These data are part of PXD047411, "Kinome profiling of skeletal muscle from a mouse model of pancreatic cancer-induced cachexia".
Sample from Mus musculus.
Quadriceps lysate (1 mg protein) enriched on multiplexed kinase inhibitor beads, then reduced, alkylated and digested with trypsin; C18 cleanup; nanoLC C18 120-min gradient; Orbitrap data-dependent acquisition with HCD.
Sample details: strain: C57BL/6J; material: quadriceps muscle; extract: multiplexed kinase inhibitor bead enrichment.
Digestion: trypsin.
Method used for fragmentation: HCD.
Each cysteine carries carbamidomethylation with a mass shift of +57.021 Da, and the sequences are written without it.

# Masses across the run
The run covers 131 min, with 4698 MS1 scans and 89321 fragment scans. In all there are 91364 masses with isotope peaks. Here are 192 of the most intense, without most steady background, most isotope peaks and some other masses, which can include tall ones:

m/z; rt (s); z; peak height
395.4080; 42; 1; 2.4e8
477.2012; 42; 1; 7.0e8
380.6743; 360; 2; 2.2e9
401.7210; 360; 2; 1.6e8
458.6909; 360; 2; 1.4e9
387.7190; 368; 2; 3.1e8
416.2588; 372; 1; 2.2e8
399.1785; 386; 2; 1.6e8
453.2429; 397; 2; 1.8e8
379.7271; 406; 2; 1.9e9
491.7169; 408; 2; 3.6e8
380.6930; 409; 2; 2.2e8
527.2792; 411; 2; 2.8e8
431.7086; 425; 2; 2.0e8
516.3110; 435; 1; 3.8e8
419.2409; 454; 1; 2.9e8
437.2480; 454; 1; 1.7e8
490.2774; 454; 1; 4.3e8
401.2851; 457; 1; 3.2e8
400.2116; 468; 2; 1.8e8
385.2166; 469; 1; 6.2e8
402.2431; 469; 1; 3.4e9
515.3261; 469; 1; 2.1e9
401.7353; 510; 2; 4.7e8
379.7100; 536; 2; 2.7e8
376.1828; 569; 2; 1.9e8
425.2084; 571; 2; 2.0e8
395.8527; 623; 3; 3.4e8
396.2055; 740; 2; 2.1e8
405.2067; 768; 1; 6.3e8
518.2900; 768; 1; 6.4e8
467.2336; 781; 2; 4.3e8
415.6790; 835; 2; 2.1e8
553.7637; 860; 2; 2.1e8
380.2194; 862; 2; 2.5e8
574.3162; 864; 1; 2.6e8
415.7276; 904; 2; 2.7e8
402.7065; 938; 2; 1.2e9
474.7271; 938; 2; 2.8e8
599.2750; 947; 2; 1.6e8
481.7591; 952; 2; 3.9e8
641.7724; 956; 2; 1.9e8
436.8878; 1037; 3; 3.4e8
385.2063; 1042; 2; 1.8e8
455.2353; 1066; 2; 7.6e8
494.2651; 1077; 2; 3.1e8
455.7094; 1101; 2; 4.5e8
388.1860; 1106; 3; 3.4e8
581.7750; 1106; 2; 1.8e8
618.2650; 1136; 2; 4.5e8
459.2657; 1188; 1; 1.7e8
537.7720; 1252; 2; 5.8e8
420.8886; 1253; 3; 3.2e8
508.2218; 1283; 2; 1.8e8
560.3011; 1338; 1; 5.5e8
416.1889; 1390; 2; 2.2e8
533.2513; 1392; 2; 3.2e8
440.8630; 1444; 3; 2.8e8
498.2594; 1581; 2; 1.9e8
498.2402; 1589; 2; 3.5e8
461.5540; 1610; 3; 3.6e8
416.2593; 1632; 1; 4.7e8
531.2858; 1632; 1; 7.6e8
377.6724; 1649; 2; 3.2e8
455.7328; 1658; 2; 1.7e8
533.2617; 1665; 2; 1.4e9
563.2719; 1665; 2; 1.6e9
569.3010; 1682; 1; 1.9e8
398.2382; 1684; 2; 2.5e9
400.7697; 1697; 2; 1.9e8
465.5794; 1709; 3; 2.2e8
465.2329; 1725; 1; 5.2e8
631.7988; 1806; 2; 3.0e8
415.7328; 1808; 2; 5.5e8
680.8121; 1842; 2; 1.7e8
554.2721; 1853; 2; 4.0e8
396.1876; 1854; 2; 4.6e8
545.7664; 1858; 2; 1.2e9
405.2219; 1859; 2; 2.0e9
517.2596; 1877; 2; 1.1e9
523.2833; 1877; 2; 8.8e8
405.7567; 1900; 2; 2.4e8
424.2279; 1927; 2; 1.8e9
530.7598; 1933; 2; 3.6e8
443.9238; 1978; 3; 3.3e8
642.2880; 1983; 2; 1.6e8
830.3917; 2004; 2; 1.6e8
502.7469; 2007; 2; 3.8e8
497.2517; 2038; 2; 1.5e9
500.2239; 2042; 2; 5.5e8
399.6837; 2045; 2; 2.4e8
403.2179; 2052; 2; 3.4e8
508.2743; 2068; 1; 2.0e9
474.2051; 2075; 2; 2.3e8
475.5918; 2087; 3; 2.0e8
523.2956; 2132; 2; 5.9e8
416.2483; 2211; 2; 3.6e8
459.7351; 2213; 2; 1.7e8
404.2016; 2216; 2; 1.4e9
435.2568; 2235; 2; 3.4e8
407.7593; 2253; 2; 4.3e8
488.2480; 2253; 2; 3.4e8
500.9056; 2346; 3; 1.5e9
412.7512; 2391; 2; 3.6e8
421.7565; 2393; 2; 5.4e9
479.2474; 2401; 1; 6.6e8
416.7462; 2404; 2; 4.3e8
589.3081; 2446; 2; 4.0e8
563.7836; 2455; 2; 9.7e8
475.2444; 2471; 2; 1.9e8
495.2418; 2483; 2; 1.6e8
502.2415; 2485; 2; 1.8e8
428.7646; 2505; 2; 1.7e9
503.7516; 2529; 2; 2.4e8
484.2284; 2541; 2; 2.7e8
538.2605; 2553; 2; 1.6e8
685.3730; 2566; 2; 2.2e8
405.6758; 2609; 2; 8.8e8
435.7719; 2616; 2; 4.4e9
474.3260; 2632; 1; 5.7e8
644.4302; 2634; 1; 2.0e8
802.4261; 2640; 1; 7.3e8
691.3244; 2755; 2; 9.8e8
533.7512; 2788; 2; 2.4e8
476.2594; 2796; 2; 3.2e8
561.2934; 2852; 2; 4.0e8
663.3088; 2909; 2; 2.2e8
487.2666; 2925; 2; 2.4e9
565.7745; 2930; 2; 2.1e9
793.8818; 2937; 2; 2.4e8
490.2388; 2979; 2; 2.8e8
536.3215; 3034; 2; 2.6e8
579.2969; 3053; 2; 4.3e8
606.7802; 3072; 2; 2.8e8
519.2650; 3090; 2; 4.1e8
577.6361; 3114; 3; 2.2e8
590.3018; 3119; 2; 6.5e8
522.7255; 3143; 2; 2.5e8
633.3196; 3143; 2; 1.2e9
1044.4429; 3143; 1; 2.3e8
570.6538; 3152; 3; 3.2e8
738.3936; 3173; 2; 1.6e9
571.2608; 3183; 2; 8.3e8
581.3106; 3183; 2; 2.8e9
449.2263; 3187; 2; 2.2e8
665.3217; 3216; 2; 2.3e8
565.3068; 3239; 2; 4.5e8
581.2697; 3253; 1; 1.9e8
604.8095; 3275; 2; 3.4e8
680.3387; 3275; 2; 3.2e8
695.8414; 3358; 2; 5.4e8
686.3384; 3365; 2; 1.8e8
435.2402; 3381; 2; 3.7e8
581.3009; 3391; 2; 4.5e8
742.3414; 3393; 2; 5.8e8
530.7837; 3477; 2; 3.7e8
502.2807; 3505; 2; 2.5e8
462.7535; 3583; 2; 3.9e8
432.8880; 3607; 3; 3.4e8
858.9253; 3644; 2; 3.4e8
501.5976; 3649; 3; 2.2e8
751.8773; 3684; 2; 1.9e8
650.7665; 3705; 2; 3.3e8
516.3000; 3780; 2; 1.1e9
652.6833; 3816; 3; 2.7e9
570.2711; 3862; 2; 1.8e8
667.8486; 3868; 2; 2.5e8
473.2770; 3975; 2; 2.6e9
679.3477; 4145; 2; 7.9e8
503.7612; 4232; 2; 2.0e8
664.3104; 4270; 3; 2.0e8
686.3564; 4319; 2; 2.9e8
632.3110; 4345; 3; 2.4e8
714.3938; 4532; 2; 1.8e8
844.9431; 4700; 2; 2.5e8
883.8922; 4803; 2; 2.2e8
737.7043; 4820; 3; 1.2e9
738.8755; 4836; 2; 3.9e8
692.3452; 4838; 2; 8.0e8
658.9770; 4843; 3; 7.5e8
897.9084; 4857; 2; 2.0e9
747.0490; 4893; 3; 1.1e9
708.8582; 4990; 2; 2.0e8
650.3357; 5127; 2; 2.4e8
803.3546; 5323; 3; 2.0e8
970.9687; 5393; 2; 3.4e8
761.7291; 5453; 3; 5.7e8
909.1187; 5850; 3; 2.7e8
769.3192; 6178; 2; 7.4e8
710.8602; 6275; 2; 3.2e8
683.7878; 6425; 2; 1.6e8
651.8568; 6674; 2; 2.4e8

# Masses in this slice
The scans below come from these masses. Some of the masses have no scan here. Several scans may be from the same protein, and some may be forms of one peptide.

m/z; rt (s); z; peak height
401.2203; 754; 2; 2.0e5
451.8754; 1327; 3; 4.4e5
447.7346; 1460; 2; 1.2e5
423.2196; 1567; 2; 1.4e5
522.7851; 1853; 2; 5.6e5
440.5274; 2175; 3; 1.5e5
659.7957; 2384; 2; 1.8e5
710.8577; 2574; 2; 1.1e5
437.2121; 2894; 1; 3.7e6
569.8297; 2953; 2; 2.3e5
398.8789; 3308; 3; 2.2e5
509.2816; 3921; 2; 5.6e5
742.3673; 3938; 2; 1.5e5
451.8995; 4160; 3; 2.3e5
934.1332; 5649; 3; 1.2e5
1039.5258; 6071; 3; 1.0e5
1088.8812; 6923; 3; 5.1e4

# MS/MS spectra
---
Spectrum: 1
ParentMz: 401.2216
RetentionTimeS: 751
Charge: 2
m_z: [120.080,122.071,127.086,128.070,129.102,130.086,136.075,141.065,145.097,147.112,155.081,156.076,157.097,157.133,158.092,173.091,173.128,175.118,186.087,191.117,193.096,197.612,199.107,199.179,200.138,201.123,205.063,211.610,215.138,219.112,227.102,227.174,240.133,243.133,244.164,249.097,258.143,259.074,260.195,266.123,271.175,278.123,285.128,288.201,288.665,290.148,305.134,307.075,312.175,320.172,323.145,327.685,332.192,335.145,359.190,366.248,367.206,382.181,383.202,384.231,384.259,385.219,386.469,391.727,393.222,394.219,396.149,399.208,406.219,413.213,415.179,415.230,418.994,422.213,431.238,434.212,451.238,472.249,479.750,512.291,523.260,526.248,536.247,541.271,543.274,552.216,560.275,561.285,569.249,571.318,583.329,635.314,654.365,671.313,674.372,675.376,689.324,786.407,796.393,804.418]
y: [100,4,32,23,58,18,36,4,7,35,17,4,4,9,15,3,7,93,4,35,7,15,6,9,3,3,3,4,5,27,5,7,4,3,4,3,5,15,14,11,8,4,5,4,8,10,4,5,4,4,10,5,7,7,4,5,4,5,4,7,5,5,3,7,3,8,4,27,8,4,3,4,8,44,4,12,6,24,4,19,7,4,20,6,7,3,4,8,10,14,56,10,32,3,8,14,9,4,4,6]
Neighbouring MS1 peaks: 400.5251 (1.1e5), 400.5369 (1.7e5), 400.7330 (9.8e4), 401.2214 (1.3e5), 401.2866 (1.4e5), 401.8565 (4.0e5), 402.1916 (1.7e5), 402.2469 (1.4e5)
Peak annotations:
120.08	F immonium
158.09	y1-NH3
175.12	y1
191.12	a2
219.11	b2
290.15	b3
312.18	y2
327.69	y6++
382.18	y3-NH3
385.22	b4-H2O
399.21	y3
472.25	b5-H2O
512.29	y4
583.33	y5
654.37	y6
Match: FAAISHR (very high)

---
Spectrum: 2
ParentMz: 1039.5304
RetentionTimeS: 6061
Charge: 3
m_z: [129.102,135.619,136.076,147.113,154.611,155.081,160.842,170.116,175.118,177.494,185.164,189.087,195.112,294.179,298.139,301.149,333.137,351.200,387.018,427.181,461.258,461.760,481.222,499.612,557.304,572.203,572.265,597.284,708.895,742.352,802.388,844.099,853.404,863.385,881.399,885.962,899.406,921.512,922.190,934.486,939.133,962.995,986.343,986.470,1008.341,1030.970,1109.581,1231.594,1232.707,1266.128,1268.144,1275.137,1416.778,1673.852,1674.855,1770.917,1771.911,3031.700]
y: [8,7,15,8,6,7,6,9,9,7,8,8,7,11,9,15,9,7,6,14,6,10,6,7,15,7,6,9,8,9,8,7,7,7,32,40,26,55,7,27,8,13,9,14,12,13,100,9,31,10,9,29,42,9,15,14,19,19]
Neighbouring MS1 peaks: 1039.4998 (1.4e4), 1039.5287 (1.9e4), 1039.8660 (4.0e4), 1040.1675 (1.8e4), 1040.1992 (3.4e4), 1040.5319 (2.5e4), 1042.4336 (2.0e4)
Peak annotations:
155.08	internal GP
175.12	y1
195.11	internal PP
294.18	internal PPV
298.14	internal PEA
351.20	internal PPVG
427.18	internal PEAE
461.26	y9++
557.30	y5
597.28	internal PEAEGL
708.90	y14++
881.40	b10-H2O
885.96	y17++
899.41	b10
921.51	y9
934.49	y18++
963.00	y19++
1109.58	y22++
1231.59	b14-H2O
1232.71	y12
1416.78	y14
1673.85	y16
1674.86	y16 13C
1770.92	y17
1771.91	y17 13C
Match: GSGTPEAEGLPPVGPPPCPSPTLPGPLPTPSR (high)

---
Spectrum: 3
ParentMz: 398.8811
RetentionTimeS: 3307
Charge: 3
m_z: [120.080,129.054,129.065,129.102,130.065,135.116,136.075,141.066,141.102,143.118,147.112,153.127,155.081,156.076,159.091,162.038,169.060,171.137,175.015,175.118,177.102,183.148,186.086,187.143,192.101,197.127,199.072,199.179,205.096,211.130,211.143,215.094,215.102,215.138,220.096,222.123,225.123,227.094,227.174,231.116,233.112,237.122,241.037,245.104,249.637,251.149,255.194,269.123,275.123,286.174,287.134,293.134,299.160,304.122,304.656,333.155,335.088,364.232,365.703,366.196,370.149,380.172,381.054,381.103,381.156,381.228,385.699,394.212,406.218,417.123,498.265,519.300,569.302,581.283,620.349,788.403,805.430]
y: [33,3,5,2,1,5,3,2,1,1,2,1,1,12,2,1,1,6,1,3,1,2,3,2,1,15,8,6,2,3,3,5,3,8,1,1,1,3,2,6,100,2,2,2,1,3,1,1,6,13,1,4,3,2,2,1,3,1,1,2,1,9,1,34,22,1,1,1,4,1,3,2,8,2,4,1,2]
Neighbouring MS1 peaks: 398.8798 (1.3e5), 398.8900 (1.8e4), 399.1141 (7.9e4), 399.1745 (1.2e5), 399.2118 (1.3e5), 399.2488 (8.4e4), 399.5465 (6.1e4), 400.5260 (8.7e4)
Peak annotations:
120.08	F immonium
156.08	y1
215.14	a2
225.12	b2-H2O
275.12	y2-H2O
293.13	y2
365.70	y6-H2O++
366.20	y6-NH3++
394.21	y7-H2O++
406.22	y3
519.30	y4
620.35	y5
788.40	y7-NH3
805.43	y7
Match: EIFGQTIIHH (high)

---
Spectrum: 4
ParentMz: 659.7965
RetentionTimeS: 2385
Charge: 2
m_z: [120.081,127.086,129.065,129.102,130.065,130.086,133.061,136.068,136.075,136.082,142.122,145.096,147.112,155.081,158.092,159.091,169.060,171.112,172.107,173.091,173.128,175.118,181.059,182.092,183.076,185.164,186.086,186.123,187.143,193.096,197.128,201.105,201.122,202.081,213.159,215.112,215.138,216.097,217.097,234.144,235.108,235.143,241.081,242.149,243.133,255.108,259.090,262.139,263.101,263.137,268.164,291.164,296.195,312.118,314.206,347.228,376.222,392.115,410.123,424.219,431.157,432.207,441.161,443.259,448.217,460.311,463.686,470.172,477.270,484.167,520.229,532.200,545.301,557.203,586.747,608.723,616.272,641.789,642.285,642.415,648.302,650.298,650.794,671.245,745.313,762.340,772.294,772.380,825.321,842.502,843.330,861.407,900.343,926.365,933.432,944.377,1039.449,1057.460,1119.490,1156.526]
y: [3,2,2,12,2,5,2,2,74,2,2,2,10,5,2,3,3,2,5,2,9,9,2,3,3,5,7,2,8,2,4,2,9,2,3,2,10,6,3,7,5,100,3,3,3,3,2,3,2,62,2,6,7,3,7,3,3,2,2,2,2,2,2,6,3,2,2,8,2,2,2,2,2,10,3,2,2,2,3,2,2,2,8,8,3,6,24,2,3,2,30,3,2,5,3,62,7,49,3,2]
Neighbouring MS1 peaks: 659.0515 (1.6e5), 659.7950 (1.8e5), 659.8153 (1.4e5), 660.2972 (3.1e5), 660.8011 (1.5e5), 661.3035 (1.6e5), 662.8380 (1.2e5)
Peak annotations:
129.10	y1-H2O
130.09	y1-NH3
147.11	y1
159.09	W immonium
172.11	a2
182.09	b2-H2O
183.08	b2-NH3
262.14	y2
312.12	b3-NH3
441.16	b4-NH3
448.22	y3
648.30	y5
650.79	p-H2O++
745.31	y6-NH3
762.34	y6
861.41	y7
1039.45	b9-H2O
1057.46	b9
1119.49	y9
Match: QAEEVNAEWDK (very high)

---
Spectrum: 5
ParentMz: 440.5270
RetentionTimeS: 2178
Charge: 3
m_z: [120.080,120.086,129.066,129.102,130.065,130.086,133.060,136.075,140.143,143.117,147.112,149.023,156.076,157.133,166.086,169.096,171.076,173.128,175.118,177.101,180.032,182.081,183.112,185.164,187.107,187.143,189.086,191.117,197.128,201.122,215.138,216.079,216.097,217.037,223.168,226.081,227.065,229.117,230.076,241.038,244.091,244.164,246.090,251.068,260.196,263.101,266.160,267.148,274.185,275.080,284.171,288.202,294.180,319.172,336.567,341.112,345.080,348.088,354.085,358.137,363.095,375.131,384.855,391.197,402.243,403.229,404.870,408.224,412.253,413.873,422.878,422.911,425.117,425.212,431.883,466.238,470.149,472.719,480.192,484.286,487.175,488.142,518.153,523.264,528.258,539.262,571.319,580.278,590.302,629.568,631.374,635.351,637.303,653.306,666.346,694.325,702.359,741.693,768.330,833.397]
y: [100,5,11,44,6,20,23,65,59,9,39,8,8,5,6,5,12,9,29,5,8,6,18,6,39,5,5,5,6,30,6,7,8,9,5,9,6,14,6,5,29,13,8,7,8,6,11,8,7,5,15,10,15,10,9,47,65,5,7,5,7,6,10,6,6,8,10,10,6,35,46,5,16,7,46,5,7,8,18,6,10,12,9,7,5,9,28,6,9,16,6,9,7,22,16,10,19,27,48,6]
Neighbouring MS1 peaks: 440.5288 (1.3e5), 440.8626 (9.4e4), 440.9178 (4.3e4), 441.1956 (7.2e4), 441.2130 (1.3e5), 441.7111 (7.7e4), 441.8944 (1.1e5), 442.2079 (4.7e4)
Peak annotations:
129.10	y1-H2O
130.09	y1-NH3
147.11	y1
216.10	a2
226.08	b2-H2O
227.07	b2-NH3
244.09	b2
266.16	y2-H2O
267.15	y2-NH3
284.17	y2
341.11	b3-NH3
358.14	b3
470.15	b4-NH3
472.72	y8-H2O++
484.29	y4
487.18	b4
571.32	y5
702.36	y6
833.40	y7
Match: DQNEMMSSLHK (very high)

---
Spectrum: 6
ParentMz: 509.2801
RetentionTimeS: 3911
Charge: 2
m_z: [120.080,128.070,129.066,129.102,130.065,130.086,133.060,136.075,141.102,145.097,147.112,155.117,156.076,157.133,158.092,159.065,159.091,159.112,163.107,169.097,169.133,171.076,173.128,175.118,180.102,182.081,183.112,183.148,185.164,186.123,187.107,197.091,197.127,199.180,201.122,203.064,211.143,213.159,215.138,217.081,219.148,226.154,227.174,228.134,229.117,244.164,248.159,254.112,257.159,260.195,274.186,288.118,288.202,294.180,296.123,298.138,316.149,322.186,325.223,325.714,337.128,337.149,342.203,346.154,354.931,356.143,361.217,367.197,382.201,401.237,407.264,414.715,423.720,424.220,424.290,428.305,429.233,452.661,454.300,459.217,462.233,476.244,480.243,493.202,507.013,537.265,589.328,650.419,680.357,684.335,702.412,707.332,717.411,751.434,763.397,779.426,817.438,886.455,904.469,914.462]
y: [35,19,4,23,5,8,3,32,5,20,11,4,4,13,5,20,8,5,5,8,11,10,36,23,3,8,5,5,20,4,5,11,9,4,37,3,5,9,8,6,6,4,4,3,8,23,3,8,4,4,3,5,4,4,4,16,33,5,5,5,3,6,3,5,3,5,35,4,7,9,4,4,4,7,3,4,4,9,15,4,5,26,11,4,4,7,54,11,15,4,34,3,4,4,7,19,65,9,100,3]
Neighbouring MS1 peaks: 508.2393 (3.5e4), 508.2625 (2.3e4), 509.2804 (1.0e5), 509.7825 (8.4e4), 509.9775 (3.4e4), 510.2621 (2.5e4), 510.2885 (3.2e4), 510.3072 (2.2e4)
Peak annotations:
158.09	y1-NH3
159.11	internal SV-CO
169.10	internal SV-H2O
173.13	a2
175.12	y1
183.11	b2-H2O
187.11	internal SV
199.18	internal IL-CO
201.12	b2
203.06	internal SD
227.17	internal IL
229.12	internal DI
257.16	y2-NH3
274.19	y2
298.14	b3-H2O
316.15	b3
342.20	internal DIL
361.22	y3
401.24	a4
429.23	b4
459.22	y4-NH3
476.24	y4
589.33	y5
702.41	y6
817.44	y7
886.46	y8-H2O
904.47	y8
Match: ISDILN[Deamidated]SVR (very high)

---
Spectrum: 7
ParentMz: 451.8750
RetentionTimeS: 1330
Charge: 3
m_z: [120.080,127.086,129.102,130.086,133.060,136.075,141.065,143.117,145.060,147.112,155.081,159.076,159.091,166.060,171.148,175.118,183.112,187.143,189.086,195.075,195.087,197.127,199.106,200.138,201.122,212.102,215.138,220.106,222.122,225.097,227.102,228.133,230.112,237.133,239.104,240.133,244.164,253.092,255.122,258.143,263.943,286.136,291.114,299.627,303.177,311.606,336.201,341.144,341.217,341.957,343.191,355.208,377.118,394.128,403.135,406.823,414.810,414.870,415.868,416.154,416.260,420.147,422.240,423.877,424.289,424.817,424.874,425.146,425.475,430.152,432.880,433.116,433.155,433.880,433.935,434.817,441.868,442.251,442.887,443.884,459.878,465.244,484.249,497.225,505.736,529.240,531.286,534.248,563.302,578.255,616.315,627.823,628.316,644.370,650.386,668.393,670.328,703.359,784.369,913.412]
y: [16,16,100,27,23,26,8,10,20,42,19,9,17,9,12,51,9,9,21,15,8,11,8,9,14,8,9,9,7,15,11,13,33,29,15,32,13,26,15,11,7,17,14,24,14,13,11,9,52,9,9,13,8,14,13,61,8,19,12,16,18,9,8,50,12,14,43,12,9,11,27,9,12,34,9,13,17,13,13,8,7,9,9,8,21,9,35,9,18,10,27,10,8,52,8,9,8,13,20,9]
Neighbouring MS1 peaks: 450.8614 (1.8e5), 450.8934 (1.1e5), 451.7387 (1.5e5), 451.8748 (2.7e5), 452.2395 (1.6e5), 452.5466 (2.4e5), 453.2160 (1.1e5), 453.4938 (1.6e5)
Peak annotations:
129.10	y1-H2O
130.09	y1-NH3
147.11	y1
159.09	W immonium
200.14	y2-H2O
201.12	y2-NH3
212.10	b2-H2O
230.11	b2
355.21	y3
484.25	y4
497.23	y8-NH3++
505.74	y8++
670.33	y5
784.37	y6
913.41	y7
Match: TQNPENWEHAK (high)

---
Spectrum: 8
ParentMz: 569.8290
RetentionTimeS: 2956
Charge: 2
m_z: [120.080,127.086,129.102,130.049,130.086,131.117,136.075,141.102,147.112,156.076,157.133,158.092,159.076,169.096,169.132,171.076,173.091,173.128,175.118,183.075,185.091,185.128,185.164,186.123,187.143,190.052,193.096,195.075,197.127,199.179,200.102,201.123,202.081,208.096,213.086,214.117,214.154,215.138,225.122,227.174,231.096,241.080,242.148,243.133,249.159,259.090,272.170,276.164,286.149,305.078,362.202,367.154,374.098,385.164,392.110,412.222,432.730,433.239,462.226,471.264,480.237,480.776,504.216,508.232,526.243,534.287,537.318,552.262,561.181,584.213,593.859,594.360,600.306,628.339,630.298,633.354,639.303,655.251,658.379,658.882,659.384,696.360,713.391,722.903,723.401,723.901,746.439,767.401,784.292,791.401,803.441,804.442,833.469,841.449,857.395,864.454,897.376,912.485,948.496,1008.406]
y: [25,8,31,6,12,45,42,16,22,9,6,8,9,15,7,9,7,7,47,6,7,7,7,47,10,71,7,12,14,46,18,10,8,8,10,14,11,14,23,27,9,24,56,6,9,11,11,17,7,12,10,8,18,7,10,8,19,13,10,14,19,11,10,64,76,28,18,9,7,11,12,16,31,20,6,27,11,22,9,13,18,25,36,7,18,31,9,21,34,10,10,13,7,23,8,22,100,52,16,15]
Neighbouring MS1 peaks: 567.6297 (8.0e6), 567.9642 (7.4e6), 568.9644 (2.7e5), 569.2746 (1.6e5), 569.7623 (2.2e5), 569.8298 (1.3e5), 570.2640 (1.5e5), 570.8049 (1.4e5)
Peak annotations:
158.09	y1-NH3
175.12	y1
199.18	a2
227.17	b2
272.17	y2
412.22	y7-H2O++
471.26	y4
600.31	y5
696.36	y6-NH3
713.39	y6
841.45	y7
912.49	y8
Match: LLAQIEAQPR (very high)

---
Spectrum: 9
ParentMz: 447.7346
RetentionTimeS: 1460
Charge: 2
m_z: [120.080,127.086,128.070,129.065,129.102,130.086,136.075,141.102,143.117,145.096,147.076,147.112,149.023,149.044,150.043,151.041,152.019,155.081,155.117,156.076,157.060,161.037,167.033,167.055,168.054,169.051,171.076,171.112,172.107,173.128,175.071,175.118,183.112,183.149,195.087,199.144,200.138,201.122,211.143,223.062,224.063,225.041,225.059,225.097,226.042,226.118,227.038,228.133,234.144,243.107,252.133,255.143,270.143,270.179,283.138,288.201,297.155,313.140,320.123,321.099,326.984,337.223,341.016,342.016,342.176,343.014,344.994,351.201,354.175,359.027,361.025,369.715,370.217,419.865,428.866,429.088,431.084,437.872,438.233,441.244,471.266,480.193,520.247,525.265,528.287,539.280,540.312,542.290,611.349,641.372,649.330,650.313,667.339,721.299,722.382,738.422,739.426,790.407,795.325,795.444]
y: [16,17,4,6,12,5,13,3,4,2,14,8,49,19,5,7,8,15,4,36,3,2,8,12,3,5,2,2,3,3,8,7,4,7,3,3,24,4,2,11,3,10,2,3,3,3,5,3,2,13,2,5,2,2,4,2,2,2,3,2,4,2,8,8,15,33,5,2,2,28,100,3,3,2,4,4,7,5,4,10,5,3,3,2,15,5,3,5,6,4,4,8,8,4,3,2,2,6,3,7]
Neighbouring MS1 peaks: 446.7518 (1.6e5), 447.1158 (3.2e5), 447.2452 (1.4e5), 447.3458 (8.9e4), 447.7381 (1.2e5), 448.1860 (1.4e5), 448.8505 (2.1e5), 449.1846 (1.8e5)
Peak annotations:
120.08	F immonium
129.10	y1-H2O
130.09	y1-NH3
147.11	y1
200.14	a2
228.13	b2
270.14	y5++
351.20	y3
438.23	y4
539.28	y5
649.33	y6-H2O
650.31	y6-NH3
667.34	y6
Match: NIQTSGFK (high)

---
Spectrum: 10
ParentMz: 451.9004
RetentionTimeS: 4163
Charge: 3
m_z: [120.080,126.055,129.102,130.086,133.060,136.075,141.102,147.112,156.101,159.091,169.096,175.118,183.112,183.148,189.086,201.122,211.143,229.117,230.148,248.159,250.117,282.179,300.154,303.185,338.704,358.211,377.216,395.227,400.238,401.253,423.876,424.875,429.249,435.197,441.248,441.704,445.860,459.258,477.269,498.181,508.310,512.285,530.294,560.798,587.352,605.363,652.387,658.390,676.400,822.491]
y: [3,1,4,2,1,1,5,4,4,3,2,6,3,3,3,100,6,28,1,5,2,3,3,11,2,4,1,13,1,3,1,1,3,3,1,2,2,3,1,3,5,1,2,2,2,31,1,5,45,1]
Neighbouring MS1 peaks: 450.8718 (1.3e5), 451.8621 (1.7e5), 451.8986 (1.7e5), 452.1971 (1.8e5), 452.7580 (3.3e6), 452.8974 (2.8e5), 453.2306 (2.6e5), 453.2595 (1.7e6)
Peak annotations:
159.09	W immonium
175.12	y1
189.09	a2
560.80	y9-NH3++
652.39	y5
822.49	y7
Match: SEWEAVNHLLR (high)

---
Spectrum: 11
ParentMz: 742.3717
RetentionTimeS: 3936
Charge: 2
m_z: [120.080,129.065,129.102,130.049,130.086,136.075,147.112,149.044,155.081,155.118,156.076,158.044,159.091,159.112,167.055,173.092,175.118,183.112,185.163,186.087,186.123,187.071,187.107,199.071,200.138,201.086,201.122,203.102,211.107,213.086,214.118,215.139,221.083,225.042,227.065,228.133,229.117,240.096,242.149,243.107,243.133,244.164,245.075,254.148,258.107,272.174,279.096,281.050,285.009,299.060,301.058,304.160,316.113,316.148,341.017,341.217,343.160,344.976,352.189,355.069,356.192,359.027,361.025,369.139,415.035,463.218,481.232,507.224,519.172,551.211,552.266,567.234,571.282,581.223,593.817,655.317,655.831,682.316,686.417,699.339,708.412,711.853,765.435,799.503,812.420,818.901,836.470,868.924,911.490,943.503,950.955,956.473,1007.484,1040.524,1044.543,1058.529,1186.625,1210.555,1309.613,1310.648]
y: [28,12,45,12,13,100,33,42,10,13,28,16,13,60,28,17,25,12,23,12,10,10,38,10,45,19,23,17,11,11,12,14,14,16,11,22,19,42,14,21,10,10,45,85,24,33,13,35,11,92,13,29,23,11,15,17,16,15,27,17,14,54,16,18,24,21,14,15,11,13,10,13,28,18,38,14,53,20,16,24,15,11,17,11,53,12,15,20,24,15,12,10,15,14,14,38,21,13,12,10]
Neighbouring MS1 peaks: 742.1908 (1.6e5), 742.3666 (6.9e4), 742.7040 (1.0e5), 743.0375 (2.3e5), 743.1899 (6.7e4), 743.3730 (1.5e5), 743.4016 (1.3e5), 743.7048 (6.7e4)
Peak annotations:
156.08	y1
159.11	a2
187.11	b2
243.11	y2
316.15	b3
356.19	y3
571.28	y5
682.32	y6-NH3
699.34	y6
812.42	y7
911.49	y8
1040.52	y9
1310.65	b12-H2O
Match: SVEQEVIQSQLSH (very high)

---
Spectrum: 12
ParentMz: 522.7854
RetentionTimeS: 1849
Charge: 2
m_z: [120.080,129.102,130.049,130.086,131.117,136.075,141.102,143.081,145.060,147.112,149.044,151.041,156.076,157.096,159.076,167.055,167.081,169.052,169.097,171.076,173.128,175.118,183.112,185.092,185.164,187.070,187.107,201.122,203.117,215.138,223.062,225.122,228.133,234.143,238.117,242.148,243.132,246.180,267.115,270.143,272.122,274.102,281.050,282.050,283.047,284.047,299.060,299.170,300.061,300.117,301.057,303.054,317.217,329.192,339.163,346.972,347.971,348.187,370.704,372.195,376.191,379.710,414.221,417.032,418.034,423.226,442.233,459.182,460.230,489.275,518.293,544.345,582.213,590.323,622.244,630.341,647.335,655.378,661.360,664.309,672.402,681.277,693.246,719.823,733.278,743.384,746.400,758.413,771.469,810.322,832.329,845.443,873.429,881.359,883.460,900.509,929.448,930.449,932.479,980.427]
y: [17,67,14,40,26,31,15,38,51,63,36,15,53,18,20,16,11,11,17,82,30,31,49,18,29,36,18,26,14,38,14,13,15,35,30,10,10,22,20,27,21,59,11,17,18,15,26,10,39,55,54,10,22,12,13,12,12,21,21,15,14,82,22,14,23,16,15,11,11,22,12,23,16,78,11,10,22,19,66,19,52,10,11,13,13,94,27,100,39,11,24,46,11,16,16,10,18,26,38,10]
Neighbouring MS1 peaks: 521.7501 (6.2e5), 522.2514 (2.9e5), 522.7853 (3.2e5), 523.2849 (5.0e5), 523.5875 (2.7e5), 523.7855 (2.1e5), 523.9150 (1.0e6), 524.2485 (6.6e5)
Peak annotations:
129.10	y1-H2O
130.09	y1-NH3
145.06	b2
147.11	y1
246.18	y2
274.10	b3
317.22	y3
544.35	y5
655.38	y6-NH3
672.40	y6
771.47	y7
900.51	y8
Match: SGEVQNLAVK (high)
Likely interfering peptide: LSSPATLNSR [z=2] - y1 175.12, b2 201.12, y3 376.19, y4 489.28, y5 590.32, y6 661.36, y7 758.41, y8 845.44, y9 932.48

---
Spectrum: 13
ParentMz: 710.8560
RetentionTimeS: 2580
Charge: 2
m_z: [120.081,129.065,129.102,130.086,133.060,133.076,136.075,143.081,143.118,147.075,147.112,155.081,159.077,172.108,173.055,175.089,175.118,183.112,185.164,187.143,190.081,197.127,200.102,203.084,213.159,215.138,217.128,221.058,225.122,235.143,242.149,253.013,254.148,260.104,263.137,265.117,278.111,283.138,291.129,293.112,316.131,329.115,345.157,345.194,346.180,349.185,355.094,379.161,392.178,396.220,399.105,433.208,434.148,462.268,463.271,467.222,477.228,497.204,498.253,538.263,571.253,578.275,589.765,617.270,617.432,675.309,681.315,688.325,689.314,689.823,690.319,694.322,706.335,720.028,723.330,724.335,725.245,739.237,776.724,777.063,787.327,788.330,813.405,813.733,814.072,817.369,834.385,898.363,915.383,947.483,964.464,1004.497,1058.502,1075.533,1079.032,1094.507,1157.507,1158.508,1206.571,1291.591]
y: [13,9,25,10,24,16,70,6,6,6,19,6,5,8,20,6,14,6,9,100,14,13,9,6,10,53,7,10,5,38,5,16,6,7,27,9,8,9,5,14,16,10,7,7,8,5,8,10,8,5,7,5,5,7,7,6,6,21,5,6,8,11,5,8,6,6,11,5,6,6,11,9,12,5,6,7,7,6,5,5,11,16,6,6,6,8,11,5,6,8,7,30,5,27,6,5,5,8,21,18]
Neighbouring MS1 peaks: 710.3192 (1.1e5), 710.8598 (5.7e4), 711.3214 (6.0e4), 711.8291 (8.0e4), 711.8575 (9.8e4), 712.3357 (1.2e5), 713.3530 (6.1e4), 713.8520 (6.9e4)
Peak annotations:
129.10	y1-H2O
130.09	y1-NH3
147.11	y1
187.14	a2
197.13	b2-H2O
215.14	b2
242.15	internal AGL
260.10	internal MAG
345.16	y6-NH3++
346.18	b3
477.23	y4
578.28	y5
688.33	y6-H2O
706.34	y6
817.37	y7-NH3
834.39	y7
947.48	y8
1004.50	y9
1058.50	y10-NH3
1075.53	y10
1206.57	y11
Match: TIMAGLQQTNSEK (very high)
Likely interfering peptide: VYELQSENM[Oxidation]YK [z=2] - b2 263.14, b3 392.18, y4 571.25, y6 787.33, y7 915.38, y9 1157.51

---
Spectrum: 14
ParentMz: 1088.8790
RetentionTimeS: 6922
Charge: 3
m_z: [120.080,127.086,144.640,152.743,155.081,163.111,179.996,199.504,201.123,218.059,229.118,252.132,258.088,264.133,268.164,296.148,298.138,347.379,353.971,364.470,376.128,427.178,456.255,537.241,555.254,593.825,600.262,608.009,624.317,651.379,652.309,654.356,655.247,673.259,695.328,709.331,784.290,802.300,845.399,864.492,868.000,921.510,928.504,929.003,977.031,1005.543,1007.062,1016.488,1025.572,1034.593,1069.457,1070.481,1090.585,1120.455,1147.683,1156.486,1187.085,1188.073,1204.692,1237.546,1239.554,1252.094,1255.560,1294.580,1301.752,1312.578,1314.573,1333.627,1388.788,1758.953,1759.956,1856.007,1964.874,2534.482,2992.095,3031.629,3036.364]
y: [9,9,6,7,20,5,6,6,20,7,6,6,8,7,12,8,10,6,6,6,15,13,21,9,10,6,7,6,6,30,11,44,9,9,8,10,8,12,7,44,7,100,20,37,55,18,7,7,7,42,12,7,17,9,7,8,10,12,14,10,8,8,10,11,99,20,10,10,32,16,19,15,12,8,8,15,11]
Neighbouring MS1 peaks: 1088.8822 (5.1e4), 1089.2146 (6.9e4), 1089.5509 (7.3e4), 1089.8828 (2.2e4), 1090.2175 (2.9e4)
Peak annotations:
127.09	internal GP-CO
155.08	internal GP
201.12	internal LS
218.06	b2
252.13	internal GPP
258.09	internal PC
268.16	internal GPL
298.14	internal PEA
376.13	b4
427.18	internal PEAE
456.26	y4
555.25	internal PPCLS
651.38	y13++
652.31	internal PPPCLS
654.36	y6
655.25	b7-H2O
673.26	b7
784.29	b8-H2O
802.30	b8
864.49	y8
921.51	y9
928.50	y18++
929.00	y18++ 13C
977.03	y19++
1005.54	y20++
1034.59	y10
1069.46	b11
1147.68	y11
1156.49	b12
1204.69	y12
1237.55	b13-H2O
1255.56	b13
1294.58	b14-H2O
1301.75	y13
1312.58	b14
1388.79	y14
1758.95	y17
1759.96	y17 13C
1856.01	y18
Match: GCGTPEAEGPLSVGPPPCLSPGLLGPLPTPSPR (very high)

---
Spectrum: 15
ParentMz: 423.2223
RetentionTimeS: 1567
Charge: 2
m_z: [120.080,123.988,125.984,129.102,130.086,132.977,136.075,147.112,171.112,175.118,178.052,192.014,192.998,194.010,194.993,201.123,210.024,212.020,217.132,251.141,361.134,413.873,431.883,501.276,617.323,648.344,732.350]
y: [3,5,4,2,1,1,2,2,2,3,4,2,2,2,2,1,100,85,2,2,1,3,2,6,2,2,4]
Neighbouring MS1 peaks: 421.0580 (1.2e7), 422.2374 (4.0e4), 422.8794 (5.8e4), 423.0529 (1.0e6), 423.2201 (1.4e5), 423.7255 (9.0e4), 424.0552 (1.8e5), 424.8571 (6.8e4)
Peak annotations:
175.12	y1
201.12	a2
617.32	y5
732.35	y6
Match: IDEALER (high)

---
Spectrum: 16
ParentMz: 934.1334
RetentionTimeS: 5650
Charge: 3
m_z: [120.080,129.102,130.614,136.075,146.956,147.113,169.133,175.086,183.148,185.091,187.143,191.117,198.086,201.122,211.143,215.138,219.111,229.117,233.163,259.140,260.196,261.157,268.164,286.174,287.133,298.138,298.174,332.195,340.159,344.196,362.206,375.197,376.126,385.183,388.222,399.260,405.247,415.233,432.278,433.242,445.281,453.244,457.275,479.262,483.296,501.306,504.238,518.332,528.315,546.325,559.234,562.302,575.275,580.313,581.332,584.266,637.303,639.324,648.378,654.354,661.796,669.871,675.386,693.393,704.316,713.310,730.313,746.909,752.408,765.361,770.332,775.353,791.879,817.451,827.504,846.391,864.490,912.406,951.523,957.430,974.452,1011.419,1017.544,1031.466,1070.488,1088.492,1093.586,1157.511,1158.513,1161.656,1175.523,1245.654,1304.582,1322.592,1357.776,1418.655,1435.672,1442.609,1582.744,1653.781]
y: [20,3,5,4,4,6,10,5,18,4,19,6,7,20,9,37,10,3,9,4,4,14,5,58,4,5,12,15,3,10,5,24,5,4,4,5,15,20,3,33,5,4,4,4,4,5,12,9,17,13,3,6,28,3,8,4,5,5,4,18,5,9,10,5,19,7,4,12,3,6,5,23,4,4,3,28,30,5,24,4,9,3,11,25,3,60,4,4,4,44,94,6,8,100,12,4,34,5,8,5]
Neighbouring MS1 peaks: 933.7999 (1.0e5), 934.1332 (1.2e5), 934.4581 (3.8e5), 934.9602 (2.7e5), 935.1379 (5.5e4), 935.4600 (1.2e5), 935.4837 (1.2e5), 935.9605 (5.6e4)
Peak annotations:
198.09	b3-H2O
259.14	a4
287.13	b4
581.33	y11++
584.27	b7
654.35	y6
713.31	b8
770.33	b9
864.49	y8
951.52	y9
1161.66	y11
1357.78	y13
1442.61	b15
Match: ASGAPEAEGPLSCQSPVPISPLPTPSPR with an M+1 precursor (high)

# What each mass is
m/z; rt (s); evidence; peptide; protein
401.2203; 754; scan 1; FAAISHR; Dmd
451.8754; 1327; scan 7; TQNPENWEHAK; Dmd
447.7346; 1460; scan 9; NIQTSGFK; Dmd
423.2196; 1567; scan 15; IDEALER; Dmd
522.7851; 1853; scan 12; SGEVQNLAVK; Cand2
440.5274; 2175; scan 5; DQNEMMSSLHK; Dmd
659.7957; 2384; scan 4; QAEEVNAEWDK; Dmd
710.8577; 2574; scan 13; TIMAGLQQTNSEK; Dmd
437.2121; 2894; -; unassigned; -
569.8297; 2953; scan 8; LLAQIEAQPR; Cand2
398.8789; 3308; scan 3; EIFGQTIIHH; Slc25a12
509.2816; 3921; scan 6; ISDILN[Deamidated]SVR; Camk2b
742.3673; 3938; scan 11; SVEQEVIQSQLSH; Dmd
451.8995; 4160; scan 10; SEWEAVNHLLR; Dmd
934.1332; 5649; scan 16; ASGAPEAEGPLSCQSPVPISPLPTPSPR with an M+1 precursor; Camk2b
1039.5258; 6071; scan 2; GSGTPEAEGLPPVGPPPCPSPTLPGPLPTPSR; Camk2b
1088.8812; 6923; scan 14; GCGTPEAEGPLSVGPPPCLSPGLLGPLPTPSPR; Camk2b

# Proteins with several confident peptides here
- Scans 1, 4, 5, 7, 9, 10, 11, 13 and 15: 9 peptides of Dystrophin (Dmd, P11531). These scans cover residues 126-138, 586-604, 1494-1506, 1766-1772, 2132-2142, 2401-2411, 2900-2910 and 2922-2928 of its 3678 residues.
- Scans 2, 6, 14 and 16: 4 peptides of calcium/calmodulin-dependent protein kinase (Camk2b, Q5SVJ0). These scans cover residues 422-458, 460-492 and 503-534 of its 666 residues.
- Scans 8 and 12: 2 peptides of Cullin-associated NEDD8-dissociated protein 2 (Cand2, Q6ZQ73). These scans cover residues 61-70 and 899-908 of its 1235 residues.